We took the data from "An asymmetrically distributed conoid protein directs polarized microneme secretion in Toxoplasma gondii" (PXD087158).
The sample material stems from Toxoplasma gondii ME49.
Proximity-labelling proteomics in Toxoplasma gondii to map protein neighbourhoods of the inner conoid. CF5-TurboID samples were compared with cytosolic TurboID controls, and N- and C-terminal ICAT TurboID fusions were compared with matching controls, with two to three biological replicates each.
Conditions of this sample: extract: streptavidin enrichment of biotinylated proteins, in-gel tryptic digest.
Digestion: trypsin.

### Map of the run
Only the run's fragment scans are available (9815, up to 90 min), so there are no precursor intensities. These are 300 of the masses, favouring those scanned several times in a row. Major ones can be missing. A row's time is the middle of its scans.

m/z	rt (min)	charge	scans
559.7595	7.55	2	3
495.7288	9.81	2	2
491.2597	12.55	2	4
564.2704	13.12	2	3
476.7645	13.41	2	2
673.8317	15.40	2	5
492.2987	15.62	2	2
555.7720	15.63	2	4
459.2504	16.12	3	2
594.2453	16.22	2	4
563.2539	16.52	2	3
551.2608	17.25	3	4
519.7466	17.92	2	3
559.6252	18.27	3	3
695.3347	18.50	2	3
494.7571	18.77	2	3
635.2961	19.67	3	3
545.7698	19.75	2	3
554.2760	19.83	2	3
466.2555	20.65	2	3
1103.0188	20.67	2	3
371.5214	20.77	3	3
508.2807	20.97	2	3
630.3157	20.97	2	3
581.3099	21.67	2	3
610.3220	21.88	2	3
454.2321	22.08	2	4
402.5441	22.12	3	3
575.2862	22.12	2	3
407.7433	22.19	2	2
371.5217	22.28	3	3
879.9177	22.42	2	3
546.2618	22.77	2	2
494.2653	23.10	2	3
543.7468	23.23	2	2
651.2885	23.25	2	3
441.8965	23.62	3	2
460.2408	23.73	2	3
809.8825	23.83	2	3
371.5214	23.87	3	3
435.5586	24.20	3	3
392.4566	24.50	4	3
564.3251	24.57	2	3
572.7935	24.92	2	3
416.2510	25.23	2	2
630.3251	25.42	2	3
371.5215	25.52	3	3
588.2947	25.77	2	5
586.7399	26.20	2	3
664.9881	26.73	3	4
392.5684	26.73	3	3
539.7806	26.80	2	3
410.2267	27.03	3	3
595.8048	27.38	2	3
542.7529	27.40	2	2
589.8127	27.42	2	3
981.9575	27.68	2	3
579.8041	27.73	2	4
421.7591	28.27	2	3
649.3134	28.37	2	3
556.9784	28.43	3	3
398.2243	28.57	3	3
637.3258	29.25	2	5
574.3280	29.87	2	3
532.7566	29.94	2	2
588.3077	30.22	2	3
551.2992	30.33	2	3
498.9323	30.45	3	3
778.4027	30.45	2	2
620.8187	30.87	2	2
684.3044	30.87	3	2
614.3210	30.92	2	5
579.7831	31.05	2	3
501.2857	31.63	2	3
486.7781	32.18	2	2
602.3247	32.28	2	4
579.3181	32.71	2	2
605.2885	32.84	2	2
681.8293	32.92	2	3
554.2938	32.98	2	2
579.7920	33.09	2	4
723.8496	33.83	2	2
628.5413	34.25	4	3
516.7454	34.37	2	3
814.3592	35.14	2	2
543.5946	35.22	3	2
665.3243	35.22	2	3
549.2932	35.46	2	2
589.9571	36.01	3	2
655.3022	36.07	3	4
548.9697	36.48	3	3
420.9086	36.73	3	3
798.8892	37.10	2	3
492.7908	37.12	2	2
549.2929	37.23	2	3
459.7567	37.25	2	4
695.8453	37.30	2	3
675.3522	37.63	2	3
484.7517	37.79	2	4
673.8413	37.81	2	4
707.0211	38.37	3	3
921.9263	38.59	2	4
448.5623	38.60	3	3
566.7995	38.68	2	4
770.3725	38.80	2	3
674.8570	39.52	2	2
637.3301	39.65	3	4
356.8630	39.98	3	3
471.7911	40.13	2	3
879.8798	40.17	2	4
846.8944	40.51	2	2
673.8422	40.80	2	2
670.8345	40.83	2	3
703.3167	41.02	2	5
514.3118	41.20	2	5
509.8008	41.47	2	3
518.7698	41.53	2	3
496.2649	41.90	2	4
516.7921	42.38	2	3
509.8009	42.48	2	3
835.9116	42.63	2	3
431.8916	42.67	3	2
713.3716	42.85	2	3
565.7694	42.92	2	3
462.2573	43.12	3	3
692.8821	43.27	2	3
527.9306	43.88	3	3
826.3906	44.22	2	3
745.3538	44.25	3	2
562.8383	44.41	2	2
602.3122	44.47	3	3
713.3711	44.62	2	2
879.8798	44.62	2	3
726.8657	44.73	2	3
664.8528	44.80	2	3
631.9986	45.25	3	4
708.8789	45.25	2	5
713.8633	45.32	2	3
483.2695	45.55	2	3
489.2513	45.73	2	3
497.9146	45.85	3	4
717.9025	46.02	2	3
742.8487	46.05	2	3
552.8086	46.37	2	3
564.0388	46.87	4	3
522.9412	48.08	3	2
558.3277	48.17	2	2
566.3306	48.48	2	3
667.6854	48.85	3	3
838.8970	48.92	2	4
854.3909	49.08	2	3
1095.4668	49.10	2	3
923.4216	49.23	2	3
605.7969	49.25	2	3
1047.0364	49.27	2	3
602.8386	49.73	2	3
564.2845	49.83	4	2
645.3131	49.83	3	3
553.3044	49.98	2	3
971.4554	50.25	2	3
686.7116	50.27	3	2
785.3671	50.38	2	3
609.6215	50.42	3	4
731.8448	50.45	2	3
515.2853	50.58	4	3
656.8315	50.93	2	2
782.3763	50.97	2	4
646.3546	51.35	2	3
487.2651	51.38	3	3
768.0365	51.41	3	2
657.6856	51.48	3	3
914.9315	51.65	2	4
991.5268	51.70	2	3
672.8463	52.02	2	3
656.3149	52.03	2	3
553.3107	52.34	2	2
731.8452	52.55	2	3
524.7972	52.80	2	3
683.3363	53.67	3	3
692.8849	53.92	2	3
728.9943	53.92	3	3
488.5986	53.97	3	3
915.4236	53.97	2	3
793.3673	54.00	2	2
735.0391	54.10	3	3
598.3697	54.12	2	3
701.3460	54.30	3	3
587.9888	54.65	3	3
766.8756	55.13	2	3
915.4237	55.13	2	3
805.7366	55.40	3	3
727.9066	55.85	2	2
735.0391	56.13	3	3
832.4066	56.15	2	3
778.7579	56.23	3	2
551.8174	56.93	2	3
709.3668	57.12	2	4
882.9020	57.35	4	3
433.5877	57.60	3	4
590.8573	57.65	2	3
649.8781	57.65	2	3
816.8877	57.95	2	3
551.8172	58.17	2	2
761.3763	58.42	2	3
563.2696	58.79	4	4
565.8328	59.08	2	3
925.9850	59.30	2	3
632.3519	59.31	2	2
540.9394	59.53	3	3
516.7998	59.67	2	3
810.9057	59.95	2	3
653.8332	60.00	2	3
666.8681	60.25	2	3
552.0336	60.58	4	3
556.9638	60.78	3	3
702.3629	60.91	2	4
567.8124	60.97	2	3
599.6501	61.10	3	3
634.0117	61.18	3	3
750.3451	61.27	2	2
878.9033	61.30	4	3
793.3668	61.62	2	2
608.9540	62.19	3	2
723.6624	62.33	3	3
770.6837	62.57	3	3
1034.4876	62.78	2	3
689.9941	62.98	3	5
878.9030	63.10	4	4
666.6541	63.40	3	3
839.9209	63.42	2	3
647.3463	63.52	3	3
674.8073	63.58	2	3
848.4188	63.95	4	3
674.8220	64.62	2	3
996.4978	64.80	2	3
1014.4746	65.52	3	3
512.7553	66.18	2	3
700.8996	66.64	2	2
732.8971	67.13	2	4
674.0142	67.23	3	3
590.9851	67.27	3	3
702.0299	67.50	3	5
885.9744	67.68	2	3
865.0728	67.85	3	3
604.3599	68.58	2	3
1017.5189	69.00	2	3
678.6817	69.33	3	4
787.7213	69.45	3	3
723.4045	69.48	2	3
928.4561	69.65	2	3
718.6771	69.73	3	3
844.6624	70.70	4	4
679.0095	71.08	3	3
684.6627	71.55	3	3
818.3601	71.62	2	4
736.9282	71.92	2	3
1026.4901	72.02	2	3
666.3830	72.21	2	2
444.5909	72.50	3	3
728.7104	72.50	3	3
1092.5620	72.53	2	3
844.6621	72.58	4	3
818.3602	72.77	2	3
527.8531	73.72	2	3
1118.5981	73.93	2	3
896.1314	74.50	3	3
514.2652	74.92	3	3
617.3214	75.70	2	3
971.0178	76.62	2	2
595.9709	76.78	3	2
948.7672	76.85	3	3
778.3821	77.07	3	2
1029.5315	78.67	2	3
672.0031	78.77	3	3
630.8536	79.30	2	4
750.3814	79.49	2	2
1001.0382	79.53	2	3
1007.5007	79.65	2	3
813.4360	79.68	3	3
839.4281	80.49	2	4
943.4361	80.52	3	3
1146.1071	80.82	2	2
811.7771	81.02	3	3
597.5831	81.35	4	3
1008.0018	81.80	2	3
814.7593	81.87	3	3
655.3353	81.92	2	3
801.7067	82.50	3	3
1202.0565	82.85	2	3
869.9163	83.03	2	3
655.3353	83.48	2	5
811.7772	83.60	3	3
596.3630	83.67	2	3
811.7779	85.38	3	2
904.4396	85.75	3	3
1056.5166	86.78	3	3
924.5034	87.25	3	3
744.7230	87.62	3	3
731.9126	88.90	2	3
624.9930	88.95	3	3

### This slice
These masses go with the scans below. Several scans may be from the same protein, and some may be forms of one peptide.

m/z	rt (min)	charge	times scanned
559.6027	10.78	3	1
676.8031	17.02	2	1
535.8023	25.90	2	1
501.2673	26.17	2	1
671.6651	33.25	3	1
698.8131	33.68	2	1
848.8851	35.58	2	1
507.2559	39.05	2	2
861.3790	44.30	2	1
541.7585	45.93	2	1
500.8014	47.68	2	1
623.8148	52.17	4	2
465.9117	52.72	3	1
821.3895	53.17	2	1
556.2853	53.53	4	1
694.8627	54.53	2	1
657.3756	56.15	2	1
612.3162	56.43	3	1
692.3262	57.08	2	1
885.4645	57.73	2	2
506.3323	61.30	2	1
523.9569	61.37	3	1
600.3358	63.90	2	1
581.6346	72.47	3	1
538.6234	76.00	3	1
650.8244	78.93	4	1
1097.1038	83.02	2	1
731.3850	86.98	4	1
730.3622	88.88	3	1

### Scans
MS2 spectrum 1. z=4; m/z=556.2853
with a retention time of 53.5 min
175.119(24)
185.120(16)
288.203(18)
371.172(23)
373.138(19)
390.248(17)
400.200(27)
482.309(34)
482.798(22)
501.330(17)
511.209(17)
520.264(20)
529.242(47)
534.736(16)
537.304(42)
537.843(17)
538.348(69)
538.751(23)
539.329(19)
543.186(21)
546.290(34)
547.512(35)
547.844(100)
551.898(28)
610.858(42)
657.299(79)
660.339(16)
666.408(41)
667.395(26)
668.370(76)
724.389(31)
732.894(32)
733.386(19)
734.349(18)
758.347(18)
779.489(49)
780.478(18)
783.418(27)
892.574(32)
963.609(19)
Possible identities:
1. GRGEEQTEDEQALLQHILR, 0.99
Annotated peaks:
175.12: y1
288.20: y2
373.14: internal DEQ
390.25: y6^2
482.31: y8^2
529.24: b5
538.35: y4
610.86: y10^2
657.30: b6
666.41: y5
668.37: y11^2
732.89: y12^2
758.35: b7
779.49: y6
783.42: y13^2
892.57: y7
963.61: y8

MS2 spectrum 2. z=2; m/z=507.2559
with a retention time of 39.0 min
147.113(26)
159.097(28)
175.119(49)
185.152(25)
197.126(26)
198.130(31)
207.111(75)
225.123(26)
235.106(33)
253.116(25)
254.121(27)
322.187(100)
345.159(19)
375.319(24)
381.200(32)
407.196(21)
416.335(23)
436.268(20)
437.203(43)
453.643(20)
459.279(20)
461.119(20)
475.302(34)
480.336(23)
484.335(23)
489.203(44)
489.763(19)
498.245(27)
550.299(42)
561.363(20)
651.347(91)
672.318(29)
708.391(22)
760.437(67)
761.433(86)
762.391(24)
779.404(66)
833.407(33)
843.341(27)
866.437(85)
Possible identities:
1. FSQTLDFR, 0.99
Annotated peaks:
175.12: y1
207.11: a2
235.11: b2
322.19: y2
345.16: b3-H2O
381.20: y6-H2O^2
550.30: y4
651.35: y5
779.40: y6
866.44: y7

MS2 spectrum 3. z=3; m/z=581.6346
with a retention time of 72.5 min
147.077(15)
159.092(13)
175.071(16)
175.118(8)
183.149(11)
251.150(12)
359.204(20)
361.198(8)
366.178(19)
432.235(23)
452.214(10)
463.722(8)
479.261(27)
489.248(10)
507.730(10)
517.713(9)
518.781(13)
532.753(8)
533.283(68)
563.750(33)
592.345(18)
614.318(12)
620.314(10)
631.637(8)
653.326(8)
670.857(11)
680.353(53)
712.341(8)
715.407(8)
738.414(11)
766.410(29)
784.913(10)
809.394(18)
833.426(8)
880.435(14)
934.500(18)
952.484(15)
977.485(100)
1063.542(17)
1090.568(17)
Possible identities:
1. SSLDLHLPAEFTAWR, 0.99
Annotated peaks:
147.08: a2
159.09: imm W
175.07: b2
175.12: y1
251.15: internal LH
361.20: y2
366.18: internal DLH
432.24: y3
479.26: internal LDLH
489.25: y8^2
533.28: y4
614.32: y10^2
653.33: b6
670.86: y11^2
680.35: y5
738.41: a7
766.41: b7
784.91: y13^2
809.39: y6
880.44: y7
934.50: b9
977.49: y8
1063.54: b10
1090.57: y9

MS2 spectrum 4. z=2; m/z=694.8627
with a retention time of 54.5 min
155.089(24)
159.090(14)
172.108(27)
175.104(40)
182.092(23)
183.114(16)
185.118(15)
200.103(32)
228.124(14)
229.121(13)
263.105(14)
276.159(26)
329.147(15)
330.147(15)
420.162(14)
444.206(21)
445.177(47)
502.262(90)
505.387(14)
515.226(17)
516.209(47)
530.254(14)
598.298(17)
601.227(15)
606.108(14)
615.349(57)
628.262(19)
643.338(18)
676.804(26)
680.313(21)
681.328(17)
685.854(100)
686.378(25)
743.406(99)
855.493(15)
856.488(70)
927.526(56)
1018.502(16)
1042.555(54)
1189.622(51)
Possible identities:
1. QAFDALQLPETR, 0.99
Annotated peaks:
172.11: a2
182.09: b2-H2O
200.10: b2
263.11: internal FD
330.15: b3-NH3
445.18: b4-NH3
502.26: y4
515.23: b5-H2O
516.21: b5-NH3
615.35: y5
685.85: parent-H2O^2
743.41: y6
856.49: y7
927.53: y8
1042.56: y9
1189.62: y10

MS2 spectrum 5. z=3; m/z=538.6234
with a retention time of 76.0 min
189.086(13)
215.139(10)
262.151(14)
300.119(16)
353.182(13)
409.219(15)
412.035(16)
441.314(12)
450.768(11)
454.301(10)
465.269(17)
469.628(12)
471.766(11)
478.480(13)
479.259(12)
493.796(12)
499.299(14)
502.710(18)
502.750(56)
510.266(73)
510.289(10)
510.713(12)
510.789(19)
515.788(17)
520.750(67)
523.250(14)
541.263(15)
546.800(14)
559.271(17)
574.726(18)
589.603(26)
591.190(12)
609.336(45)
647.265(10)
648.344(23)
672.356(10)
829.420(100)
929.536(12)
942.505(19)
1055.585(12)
Possible identities:
1. STEAGIILGYVTFSR, 0.99
Annotated peaks:
189.09: b2
262.15: y2
300.12: b3-H2O
409.22: y3
510.27: y4
541.26: b6-H2O
559.27: b6
609.34: y5
672.36: b7
829.42: y7
942.51: y8
1055.59: y9

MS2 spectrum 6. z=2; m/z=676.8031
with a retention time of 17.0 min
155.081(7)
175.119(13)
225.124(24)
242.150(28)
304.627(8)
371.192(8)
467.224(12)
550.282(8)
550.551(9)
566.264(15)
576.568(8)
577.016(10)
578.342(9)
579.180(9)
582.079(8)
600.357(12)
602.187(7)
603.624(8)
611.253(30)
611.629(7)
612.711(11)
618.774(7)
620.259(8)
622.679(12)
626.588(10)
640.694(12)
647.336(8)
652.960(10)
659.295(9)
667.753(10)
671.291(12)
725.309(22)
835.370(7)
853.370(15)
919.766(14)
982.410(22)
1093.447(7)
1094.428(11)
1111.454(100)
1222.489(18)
Possible identities:
1. LQEEQEEYER, 0.99
Annotated peaks:
175.12: y1
225.12: b2-NH3
242.15: b2
371.19: b3
467.22: y3
611.25: y9-H2O^2
620.26: y9^2
725.31: y5
853.37: y6
982.41: y7
1093.45: y8-H2O
1094.43: y8-NH3
1111.45: y8
1222.49: y9-NH3

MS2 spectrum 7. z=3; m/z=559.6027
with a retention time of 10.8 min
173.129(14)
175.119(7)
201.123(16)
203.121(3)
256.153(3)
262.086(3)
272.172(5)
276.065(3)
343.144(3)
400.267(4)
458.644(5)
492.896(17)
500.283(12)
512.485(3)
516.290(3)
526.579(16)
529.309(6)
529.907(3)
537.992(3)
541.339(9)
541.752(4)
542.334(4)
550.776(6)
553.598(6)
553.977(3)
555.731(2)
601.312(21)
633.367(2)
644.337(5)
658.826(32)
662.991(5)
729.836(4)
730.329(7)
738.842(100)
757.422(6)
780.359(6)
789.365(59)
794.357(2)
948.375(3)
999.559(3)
Possible identities:
1. VTC[+57.0215]DSDGGKLDEKPR, 0.99
Annotated peaks:
173.13: a2
175.12: y1
201.12: b2
256.15: y4-H2O^2
262.09: internal TC[+57.0215]
272.17: y2
276.07: internal C[+57.0215]D
343.14: b3-H2O
400.27: y3
492.90: y13^3
500.28: y9^2
526.58: y14^3
529.31: y4
553.60: parent-H2O^3
601.31: y11^2
644.34: y5
658.83: y12^2
729.84: y13-H2O^2
730.33: y13-NH3^2
738.84: y13^2
757.42: y6
780.36: y14-H2O^2
789.37: y14^2
999.56: y9

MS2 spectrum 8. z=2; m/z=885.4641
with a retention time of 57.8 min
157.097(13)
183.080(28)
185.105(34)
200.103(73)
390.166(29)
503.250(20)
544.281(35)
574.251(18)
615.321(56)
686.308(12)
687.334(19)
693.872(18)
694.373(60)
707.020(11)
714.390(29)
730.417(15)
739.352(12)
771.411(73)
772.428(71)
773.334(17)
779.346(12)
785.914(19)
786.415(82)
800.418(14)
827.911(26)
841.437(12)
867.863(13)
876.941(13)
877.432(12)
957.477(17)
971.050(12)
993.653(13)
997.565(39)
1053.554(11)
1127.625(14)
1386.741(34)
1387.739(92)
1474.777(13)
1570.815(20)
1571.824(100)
Possible identities:
1. AQPSPYEILGVAPNASR, 0.90
Annotated peaks:
200.10: b2
390.17: internal PYE
503.25: internal PYEI
544.28: y5
574.25: internal PSPYE
615.32: y6
687.33: internal PSPYEI
693.87: y13^2
714.39: y7
771.41: y8
785.91: y15^2
841.44: y16-NH3^2
876.94: parent-NH3^2
1386.74: y13
1570.82: y15

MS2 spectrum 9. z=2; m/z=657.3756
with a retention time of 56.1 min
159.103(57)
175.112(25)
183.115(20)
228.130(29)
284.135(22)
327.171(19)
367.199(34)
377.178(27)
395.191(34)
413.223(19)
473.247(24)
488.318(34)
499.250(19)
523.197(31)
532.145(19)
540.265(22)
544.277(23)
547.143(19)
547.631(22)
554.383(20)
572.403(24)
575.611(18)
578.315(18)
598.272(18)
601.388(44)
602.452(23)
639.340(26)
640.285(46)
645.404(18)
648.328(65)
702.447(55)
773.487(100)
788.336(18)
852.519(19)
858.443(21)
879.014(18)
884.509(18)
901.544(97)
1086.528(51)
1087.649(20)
Possible identities:
1. EPSVQATISILR, 0.90
Annotated peaks:
395.19: b4-H2O
488.32: y4
702.45: y6
773.49: y7
901.54: y8
1087.65: y10

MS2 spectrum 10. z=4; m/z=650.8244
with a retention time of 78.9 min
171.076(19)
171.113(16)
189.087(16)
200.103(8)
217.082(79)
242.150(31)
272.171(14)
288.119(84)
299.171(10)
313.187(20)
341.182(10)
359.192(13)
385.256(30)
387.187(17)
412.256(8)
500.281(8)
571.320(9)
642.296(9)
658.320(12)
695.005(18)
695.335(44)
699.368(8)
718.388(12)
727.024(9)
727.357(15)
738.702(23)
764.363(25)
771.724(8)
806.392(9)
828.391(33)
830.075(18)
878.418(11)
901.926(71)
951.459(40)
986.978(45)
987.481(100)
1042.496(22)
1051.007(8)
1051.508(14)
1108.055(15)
Possible identities:
1. TDAVLQAVFGAHVEHFC[+57.0215]FADLPR, 0.99
Annotated peaks:
171.11: internal AV
189.09: a2
200.10: internal QA
217.08: b2
242.15: internal LQ
272.17: y2
288.12: b3
299.17: internal QAV
313.19: internal LQA
359.19: a4
385.26: y3
387.19: b4
412.26: internal AVLQ
571.32: y5
658.32: y17^3
699.37: b7
718.39: y6
738.70: y19^3
764.36: y12^2
771.72: y20^3
828.39: y14^2
878.42: y7
901.93: y15^2
951.46: y16^2
986.98: y17^2
987.48: y17^2 13C
1042.50: b19-NH3^2
1051.01: b19^2
1051.51: b19^2 13C

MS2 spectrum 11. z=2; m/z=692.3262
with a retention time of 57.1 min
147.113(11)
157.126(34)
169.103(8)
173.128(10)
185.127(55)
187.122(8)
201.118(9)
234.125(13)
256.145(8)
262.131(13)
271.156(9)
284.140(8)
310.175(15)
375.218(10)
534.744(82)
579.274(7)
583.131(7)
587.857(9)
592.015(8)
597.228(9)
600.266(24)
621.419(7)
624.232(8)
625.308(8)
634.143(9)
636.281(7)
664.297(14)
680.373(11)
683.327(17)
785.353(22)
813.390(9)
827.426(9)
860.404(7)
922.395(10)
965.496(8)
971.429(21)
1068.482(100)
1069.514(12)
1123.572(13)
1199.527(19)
Possible identities:
1. ALMPWC[+57.0215]SVEYK, 0.99
Annotated peaks:
147.11: y1
185.13: b2
256.15: internal PW-CO
284.14: internal PW
310.18: y2
534.74: y8^2
600.27: y9^2
625.31: y5
683.33: parent-H2O^2
785.35: y6
971.43: y7
1068.48: y8
1199.53: y9

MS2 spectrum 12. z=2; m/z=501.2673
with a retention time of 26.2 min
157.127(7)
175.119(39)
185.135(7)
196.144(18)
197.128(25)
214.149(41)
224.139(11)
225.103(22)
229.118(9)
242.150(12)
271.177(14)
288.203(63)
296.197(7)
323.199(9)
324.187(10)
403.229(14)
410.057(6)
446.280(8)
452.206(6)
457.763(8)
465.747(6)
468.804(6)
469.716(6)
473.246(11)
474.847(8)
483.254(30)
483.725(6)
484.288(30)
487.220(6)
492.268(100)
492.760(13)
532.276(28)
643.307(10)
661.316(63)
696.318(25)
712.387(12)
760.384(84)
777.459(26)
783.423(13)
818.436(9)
Possible identities:
1. QIVEEDLR, 0.99
Annotated peaks:
175.12: y1
224.14: b2-H2O
229.12: internal VE
242.15: b2
271.18: y2-NH3
288.20: y2
403.23: y3
532.28: y4
643.31: y5-H2O
661.32: y5
696.32: b6-H2O
760.38: y6

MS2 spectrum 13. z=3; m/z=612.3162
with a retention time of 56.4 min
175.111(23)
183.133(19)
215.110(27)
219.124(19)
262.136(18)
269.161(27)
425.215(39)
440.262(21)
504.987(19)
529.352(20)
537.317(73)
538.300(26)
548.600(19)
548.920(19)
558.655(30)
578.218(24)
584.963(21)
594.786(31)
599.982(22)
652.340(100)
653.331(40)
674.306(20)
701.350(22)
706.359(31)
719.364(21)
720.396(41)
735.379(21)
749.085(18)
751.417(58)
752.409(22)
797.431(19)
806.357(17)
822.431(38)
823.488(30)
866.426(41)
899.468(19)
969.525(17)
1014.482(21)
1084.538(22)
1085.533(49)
Possible identities:
1. KLSESSSFFAVNLYSR, 0.90
Annotated peaks:
425.22: y3
538.30: y4
652.34: y5
701.35: b7-H2O
719.36: b7
751.42: y6
822.43: y7
866.43: b8
969.53: y8
1084.54: b10

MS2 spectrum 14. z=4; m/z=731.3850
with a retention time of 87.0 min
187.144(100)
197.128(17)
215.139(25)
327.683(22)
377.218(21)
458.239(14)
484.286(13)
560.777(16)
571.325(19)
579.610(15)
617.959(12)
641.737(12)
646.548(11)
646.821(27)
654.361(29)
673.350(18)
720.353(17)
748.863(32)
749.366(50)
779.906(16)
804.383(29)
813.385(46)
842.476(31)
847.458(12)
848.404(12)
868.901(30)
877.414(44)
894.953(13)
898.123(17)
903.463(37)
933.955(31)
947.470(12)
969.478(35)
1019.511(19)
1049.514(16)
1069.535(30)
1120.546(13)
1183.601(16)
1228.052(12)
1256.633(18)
Possible identities:
1. TLPVFNLTVALQEGFTAADDAEKDKTK, 0.90
Annotated peaks:
187.14: a2
197.13: b2-H2O
215.14: b2
458.24: internal PVFN
560.78: y10^2
571.33: internal PVFNL
646.82: y12^2
654.36: b6-H2O
720.35: y13^2
748.86: y14^2
749.37: y14^2 13C
804.38: y15-H2O^2
813.39: y15^2
868.90: y16-NH3^2
877.41: y16^2
903.46: y25^3
933.96: y17^2
969.48: y18^2
1049.51: y9
1069.54: y20^2
1120.55: y10
1256.63: y23^2

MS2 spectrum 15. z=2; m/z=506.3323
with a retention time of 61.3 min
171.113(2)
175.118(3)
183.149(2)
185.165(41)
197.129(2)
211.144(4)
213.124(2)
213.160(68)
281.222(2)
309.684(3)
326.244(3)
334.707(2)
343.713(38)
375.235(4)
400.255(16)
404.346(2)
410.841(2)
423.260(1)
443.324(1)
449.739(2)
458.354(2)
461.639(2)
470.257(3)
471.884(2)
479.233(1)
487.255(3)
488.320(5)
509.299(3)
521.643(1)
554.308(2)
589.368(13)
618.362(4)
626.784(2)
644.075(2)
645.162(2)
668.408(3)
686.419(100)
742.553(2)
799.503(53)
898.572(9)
Possible identities:
1. IVLPTLLSR, 0.99
Annotated peaks:
175.12: y1
183.15: internal LP-CO
185.17: a2
211.14: internal LP
213.16: b2
326.24: b3
334.71: y6-H2O^2
343.71: y6^2
375.24: y3
400.26: y7^2
488.32: y4
589.37: y5
668.41: y6-H2O
686.42: y6
799.50: y7
898.57: y8

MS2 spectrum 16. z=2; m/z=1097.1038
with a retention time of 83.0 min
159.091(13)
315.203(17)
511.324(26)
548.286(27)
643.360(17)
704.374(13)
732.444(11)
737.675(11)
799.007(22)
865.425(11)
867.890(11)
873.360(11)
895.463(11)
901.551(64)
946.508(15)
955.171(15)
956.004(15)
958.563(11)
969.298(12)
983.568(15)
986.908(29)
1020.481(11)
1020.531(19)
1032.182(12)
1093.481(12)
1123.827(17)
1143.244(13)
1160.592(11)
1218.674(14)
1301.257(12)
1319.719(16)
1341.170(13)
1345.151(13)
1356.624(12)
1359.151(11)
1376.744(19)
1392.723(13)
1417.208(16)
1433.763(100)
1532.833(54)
Possible identities:
1. LTFWLVGGTDTTPPPVPVPAK, 0.90
Annotated peaks:
159.09: imm W
315.20: y3
511.32: y5
548.29: b4
643.36: b5-H2O
901.55: y9
1218.67: y12
1319.72: y13
1376.74: y14
1433.76: y15
1532.83: y16

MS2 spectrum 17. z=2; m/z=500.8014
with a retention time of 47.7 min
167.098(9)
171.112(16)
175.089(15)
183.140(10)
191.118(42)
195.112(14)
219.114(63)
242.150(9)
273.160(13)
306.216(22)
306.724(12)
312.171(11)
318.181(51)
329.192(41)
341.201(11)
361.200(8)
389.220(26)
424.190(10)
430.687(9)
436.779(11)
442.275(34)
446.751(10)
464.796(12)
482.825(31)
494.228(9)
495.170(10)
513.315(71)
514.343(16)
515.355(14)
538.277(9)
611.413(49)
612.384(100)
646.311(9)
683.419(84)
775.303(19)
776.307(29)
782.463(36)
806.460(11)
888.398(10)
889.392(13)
Possible identities:
1. AFVAVAIPGR, 0.99
Annotated peaks:
171.11: internal VA
191.12: a2
219.11: b2
242.15: internal AVA
312.17: y3-NH3
318.18: b3
329.19: y3
389.22: b4
442.28: y4
513.32: y5
612.38: y6
683.42: y7

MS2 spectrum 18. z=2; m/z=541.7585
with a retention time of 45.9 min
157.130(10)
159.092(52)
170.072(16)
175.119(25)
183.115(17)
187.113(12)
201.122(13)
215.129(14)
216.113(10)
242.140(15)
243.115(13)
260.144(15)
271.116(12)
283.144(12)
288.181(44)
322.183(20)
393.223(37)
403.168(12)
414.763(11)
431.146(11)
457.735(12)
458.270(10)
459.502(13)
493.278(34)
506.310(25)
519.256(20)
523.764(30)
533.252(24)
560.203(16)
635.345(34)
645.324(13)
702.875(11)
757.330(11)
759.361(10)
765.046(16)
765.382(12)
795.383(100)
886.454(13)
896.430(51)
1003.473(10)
Possible identities:
1. WTC[+57.0215]ELAFR, 0.99
Annotated peaks:
159.09: imm W
175.12: y1
260.14: a2
322.18: y2
393.22: y3
403.17: internal C[+57.0215]EL
506.31: y4
533.25: parent-NH3^2
635.35: y5
795.38: y6
896.43: y7

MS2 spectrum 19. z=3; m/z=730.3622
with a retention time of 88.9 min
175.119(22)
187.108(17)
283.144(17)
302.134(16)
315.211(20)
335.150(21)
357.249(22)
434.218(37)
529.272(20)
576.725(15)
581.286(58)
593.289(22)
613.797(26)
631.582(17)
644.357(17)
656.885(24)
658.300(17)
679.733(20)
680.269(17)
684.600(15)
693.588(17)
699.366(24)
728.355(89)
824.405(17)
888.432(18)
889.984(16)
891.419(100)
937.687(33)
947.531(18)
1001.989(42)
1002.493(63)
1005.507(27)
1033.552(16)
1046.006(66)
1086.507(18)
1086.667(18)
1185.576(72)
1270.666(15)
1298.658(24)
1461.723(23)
Possible identities:
1. VSDLQRLDEEIYFFVC[+57.0215]R, 0.99
Annotated peaks:
175.12: y1
187.11: b2
302.13: b3
335.15: y2
434.22: y3
581.29: y4
593.29: b10^2
728.36: y5
891.42: y6
1001.99: y15^2
1002.49: y15^2 13C
1185.58: b10
1270.67: a11
1298.66: b11
1461.72: b12

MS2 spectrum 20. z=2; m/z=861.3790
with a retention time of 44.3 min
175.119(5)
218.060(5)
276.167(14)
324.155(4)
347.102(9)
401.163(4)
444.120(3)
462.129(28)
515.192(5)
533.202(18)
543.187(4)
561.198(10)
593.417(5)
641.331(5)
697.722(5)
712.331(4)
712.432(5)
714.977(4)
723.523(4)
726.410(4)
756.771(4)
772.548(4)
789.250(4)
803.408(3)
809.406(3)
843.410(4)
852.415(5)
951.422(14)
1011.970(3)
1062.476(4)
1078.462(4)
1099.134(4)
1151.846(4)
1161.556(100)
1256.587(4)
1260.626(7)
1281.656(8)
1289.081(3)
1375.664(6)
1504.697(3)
Possible identities:
1. C[+57.0215]GEDVPISAC[+57.0215]ELDTR, 0.99
Annotated peaks:
175.12: y1
218.06: b2
276.17: y2
347.10: b3
444.12: b4-H2O
462.13: b4
533.20: a5
543.19: b5-H2O
561.20: b5
951.42: y8
1161.56: y10
1260.63: y11
1375.66: y12
1504.70: y13

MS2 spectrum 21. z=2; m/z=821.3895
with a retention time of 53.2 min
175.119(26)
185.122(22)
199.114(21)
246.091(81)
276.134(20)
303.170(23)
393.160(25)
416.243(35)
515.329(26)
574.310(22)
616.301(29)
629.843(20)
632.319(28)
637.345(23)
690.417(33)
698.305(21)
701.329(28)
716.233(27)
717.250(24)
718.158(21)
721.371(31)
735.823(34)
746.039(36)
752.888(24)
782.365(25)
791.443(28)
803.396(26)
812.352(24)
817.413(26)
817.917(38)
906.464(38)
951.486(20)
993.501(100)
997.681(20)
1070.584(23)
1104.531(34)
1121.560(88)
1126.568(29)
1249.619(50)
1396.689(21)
Possible identities:
1. MNFQQSDEFVLQR, 0.99
Annotated peaks:
175.12: y1
246.09: b2
276.13: internal FQ
393.16: b3
515.33: y4
791.44: y6
906.46: y7
993.50: y8
1104.53: y9-NH3
1121.56: y9
1249.62: y10
1396.69: y11

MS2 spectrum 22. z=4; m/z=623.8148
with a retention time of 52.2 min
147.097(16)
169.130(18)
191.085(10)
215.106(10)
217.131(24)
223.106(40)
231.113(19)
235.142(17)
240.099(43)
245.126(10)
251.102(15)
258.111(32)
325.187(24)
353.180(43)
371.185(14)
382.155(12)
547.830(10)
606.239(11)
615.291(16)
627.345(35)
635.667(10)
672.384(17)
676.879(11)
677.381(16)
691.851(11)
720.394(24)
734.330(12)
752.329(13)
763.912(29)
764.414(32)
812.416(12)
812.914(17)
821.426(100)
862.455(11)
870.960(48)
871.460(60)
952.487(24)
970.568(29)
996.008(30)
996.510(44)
Possible identities:
1. EQIMSYVDSSVTDKELQAHAIK, 0.90
Annotated peaks:
223.11: internal SY-CO
240.10: b2-H2O
251.10: internal SY
258.11: b2
353.18: b3-H2O
627.35: y11^2
676.88: y12^2
677.38: y12^2 13C
720.39: y13^2
752.33: b6
763.91: y14^2
764.41: y14^2 13C
812.42: y15-H2O^2
812.91: y15-NH3^2
821.43: y15^2
870.96: y16^2
871.46: y16^2 13C
952.49: y17^2
996.01: y18^2
996.51: y18^2 13C

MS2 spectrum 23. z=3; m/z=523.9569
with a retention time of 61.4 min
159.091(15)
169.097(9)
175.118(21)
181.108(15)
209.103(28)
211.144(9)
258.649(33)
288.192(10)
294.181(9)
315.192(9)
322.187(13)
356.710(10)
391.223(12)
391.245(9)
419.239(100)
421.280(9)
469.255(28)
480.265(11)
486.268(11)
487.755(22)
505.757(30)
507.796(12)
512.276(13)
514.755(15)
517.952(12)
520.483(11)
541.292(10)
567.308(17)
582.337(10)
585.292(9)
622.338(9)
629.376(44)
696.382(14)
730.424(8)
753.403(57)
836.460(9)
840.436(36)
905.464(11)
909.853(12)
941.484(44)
Possible identities:
1. HAPLPLTSGNLFFR, 0.99
Annotated peaks:
169.10: internal AP
175.12: y1
181.11: a2
209.10: b2
211.14: internal PL
258.65: b5^2
315.19: b6^2
322.19: y2
356.71: b7-H2O^2
391.25: a4
419.24: b4
421.28: internal PLPL
469.26: y3
517.95: parent-H2O^3
567.31: y10-H2O^2
582.34: y4
629.38: b6
696.38: y5
730.42: b7
753.40: y6
840.44: y7
941.48: y8

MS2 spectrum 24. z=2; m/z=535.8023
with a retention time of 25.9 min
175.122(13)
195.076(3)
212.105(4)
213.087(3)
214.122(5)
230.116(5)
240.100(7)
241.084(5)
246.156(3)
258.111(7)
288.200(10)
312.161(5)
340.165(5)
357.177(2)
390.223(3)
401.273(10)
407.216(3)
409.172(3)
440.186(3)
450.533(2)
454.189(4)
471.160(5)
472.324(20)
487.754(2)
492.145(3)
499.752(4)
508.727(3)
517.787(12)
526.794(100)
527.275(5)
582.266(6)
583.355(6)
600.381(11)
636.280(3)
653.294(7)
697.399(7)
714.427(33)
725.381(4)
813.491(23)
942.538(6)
Possible identities:
1. QEVNQALLR, 0.99
Annotated peaks:
175.12: y1
230.12: a2
240.10: b2-H2O
241.08: b2-NH3
258.11: b2
288.20: y2
357.18: b3
454.19: b4-NH3
472.32: y4
526.79: parent-H2O^2
583.36: y5-NH3
600.38: y5
653.29: b6-NH3
697.40: y6-NH3
714.43: y6
813.49: y7
942.54: y8

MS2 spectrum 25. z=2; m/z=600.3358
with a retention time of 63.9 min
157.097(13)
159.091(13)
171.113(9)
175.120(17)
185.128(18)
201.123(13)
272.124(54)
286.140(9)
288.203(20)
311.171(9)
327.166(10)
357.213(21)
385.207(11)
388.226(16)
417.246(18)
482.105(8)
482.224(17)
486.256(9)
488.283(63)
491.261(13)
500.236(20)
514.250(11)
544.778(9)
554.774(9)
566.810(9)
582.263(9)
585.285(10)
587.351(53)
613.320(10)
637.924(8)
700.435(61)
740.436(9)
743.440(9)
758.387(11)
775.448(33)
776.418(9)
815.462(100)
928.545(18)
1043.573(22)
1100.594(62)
Possible identities:
1. VGDLDLVAELR, 0.99
Annotated peaks:
157.10: b2
171.11: internal VA
175.12: y1
272.12: b3
286.14: internal GDL
288.20: y2
357.21: a4
385.21: b4
417.25: y3
482.22: b5-H2O
488.28: y4
500.24: b5
587.35: y5
613.32: b6
700.44: y6
815.46: y7
928.55: y8
1043.57: y9
1100.59: y10

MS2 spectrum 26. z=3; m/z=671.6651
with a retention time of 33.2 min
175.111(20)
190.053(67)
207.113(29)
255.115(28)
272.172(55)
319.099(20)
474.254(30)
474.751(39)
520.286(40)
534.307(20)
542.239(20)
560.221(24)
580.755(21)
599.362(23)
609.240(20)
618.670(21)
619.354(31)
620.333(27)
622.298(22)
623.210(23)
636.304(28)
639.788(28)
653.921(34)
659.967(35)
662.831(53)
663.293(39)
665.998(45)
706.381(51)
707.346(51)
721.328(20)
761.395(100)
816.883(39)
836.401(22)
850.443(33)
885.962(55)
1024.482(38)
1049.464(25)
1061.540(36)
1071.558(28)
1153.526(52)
Possible identities:
1. QDTAVNHSVGGPGSSVFTPR, 0.90
Annotated peaks:
272.17: y2
474.25: y9^2
520.29: y4
619.35: y5
666.00: parent-NH3^3
706.38: y6
850.44: y8
1049.46: b11-NH3
1061.54: y11

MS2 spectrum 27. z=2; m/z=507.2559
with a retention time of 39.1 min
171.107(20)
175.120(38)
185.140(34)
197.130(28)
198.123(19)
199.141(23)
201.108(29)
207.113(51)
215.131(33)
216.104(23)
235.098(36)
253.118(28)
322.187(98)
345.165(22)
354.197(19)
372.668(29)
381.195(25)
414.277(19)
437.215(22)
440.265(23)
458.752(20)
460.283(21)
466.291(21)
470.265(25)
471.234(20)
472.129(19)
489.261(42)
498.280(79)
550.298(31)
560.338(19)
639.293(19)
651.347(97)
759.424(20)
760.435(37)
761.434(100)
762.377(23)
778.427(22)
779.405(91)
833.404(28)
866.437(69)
Same precursor as scan 2 and at about the same time. Shared peaks include that scan's y1, y2, y4, y5, y6 and y7.
Possible identities:
1. FSQTLDFR, 0.99
Annotated peaks:
175.12: y1
207.11: a2
322.19: y2
437.22: y3
550.30: y4
651.35: y5
762.38: y6-NH3
779.41: y6
866.44: y7

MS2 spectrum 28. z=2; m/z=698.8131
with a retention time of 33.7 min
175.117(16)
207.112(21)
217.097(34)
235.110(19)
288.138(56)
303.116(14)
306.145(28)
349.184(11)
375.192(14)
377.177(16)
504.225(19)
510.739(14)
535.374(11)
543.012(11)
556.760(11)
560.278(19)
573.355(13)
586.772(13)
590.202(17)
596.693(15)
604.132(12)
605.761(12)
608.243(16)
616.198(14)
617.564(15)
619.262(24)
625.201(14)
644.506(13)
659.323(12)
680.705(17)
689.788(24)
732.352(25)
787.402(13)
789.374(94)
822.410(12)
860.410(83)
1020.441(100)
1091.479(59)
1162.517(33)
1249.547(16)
Possible identities:
1. FSAAC[+57.0215]AGLDEAER, 0.99
Annotated peaks:
175.12: y1
207.11: a2
217.10: b2-H2O
235.11: b2
306.15: b3
619.26: y5
732.35: y6
789.37: y7
860.41: y8
1020.44: y9
1091.48: y10
1162.52: y11
1249.55: y12

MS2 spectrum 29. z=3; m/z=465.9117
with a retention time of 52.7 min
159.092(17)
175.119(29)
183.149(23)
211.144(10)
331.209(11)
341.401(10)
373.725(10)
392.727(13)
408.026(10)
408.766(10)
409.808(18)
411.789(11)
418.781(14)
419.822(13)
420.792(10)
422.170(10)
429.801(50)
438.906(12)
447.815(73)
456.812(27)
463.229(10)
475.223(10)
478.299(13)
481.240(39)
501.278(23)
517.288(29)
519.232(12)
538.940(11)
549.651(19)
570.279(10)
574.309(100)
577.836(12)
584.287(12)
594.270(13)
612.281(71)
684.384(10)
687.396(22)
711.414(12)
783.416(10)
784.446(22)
Possible identities:
1. HTLEMPIGWGVR, 0.99
Annotated peaks:
159.09: imm W
175.12: y1
183.15: internal PI-CO
211.14: internal PI
331.21: y3
392.73: y7^2
463.23: b4-H2O
475.22: internal TLEM
481.24: b4
517.29: y4
574.31: y5
584.29: a5
594.27: b5-H2O
612.28: b5
687.40: y6
784.45: y7

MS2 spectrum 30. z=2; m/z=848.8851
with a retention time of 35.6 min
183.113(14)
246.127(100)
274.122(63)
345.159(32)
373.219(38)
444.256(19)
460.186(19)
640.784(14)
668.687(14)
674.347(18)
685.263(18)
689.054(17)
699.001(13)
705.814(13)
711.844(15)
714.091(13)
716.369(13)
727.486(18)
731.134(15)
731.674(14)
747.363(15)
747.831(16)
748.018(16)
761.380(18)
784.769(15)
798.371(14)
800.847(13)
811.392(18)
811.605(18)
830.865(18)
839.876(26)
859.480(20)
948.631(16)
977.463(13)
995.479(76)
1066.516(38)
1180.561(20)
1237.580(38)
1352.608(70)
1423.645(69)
Possible identities:
1. C[+57.0215]LADGNAFSSTEAPTR, 0.99
Annotated peaks:
246.13: a2
274.12: b2
345.16: b3
373.22: y3
444.26: y4
460.19: b4
674.35: y6
685.26: b7-NH3
761.38: y7
839.88: parent-H2O^2
977.46: y9-H2O
995.48: y9
1066.52: y10
1180.56: y11
1237.58: y12
1352.61: y13
1423.65: y14

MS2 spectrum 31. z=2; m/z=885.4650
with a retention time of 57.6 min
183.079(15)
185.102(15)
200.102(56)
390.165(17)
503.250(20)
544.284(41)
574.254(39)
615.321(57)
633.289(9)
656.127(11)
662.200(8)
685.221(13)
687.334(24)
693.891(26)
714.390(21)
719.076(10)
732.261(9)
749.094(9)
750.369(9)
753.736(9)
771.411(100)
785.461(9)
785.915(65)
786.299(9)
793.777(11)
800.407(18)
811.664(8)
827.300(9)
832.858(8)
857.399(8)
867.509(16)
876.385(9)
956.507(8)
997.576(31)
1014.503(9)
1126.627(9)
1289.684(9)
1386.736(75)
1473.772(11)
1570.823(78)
Same precursor as scan 8 and at about the same time. Shared peaks include that scan's b2, y5, y6, y7, y8, y13, y15 and y15^2.
Possible identities:
1. AQPSPYEILGVAPNASR, 0.99
Annotated peaks:
183.08: b2-NH3
200.10: b2
390.17: internal PYE
503.25: internal PYEI
544.28: y5
574.25: internal PSPYE
615.32: y6
687.33: internal PSPYEI
714.39: y7
771.41: y8
785.92: y15^2
997.58: y10
1126.63: y11
1289.68: y12
1386.74: y13
1473.77: y14
1570.82: y15

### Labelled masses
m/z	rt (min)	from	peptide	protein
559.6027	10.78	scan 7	VTC[+57.0215]DSDGGKLDEKPR	DnaJ domain-containing protein (S8F076)
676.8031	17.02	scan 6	LQEEQEEYER	Heat shock protein 101, putative (S8GLC5)
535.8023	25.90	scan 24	QEVNQALLR	DnaJ domain-containing protein (S8F076)
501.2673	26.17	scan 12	QIVEEDLR	glutamine--tRNA ligase (A0A125YXL3)
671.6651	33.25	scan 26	QDTAVNHSVGGPGSSVFTPR	RSC6/BAF60A-like with A SWIB domain, related protein (S8G9L3)
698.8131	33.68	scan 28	FSAAC[+57.0215]AGLDEAER	Coatomer subunit beta (Q9U4N3)
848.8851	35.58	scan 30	C[+57.0215]LADGNAFSSTEAPTR	DnaJ domain-containing protein (S8F076)
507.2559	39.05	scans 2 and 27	FSQTLDFR	RNA polymerase III transcription factor (TF)IIIC subunit (S8F0G2)
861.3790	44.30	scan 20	C[+57.0215]GEDVPISAC[+57.0215]ELDTR	DnaJ domain-containing protein (S8F076)
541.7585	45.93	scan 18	WTC[+57.0215]ELAFR	Coatomer subunit beta (Q9U4N3)
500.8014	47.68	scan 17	AFVAVAIPGR	RNA polymerase III transcription factor (TF)IIIC subunit (S8F0G2)
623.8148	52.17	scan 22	EQIMSYVDSSVTDKELQAHAIK	Uncharacterized protein (S8GDR1)
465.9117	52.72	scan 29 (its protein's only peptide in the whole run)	HTLEMPIGWGVR	Uncharacterized protein (S8G821) (rests on one peptide)
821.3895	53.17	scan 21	MNFQQSDEFVLQR	PDI family protein (A0A125YFI4)
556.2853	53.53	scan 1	GRGEEQTEDEQALLQHILR	RSC6/BAF60A-like with A SWIB domain, related protein (S8G9L3)
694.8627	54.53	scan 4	QAFDALQLPETR	DnaJ domain-containing protein (S8F076)
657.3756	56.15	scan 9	EPSVQATISILR	Heat shock protein 101, putative (S8GLC5)
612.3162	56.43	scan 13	KLSESSSFFAVNLYSR	Coatomer subunit beta (Q9U4N3)
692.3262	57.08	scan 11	ALMPWC[+57.0215]SVEYK	PDI family protein (A0A125YFI4)
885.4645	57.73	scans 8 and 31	AQPSPYEILGVAPNASR	DnaJ domain-containing protein (S8F076)
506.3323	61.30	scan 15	IVLPTLLSR	RSC6/BAF60A-like with A SWIB domain, related protein (S8G9L3)
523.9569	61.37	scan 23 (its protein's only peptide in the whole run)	HAPLPLTSGNLFFR	Transmembrane protein (A0A125YJJ8) (rests on one peptide)
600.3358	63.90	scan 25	VGDLDLVAELR	Heat shock protein 101, putative (S8GLC5)
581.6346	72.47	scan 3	SSLDLHLPAEFTAWR	RNA polymerase III transcription factor (TF)IIIC subunit (S8F0G2)
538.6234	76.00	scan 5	STEAGIILGYVTFSR	Coatomer subunit beta (Q9U4N3)
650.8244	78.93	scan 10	TDAVLQAVFGAHVEHFC[+57.0215]FADLPR	RSC6/BAF60A-like with A SWIB domain, related protein (S8G9L3)
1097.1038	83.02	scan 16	LTFWLVGGTDTTPPPVPVPAK	Uncharacterized protein (S8GDR1)
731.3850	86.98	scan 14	TLPVFNLTVALQEGFTAADDAEKDKTK	glutamine--tRNA ligase (A0A125YXL3)
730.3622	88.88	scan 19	VSDLQRLDEEIYFFVC[+57.0215]R	DnaJ domain-containing protein (S8F076)

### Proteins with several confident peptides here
- Scans 1, 10, 15 and 26: 4 peptides of RSC6/BAF60A-like with A SWIB domain, related protein (TGME49_248120, S8G9L3). These scans cover residues 143-151, 249-268, 406-428 and 559-577 of its 962 residues.
- Scans 2, 3, 17 and 27: 3 peptides of RNA polymerase III transcription factor (TF)IIIC subunit (TGME49_255635, S8F0G2). These scans cover residues 109-118, 455-469 and 505-512 of its 641 residues.
- Scans 4, 7, 8, 19, 20, 24, 30 and 31: 7 peptides of DnaJ domain-containing protein (TGME49_223420, S8F076). These scans cover residues 60-76, 178-193, 200-220, 231-262 and 319-333 of its 383 residues.
- Scans 5, 13, 18 and 28: 4 peptides of Coatomer subunit beta (Q9U4N3). These scans cover residues 903-917, 943-950, 1001-1013 and 1037-1052 of its 1103 residues.
- Scans 6, 9 and 25: 3 peptides of Heat shock protein 101, putative (TGME49_257990, S8GLC5). These scans cover residues 338-349, 490-500 and 514-523 of its 927 residues.
- Scans 11 and 21: 2 peptides of PDI family protein (TGME49_225790, A0A125YFI4). These scans cover residues 88-98 and 144-156 of its 189 residues.
- Scans 12 and 14: 2 peptides of glutamine--tRNA ligase (TGME49_217460, A0A125YXL3). These scans cover residues 260-267 and 798-824 of its 860 residues.
- Scans 16 and 22: 2 peptides of Uncharacterized protein (TGME49_214220, S8GDR1). These scans cover residues 111-131 and 156-177 of its 212 residues.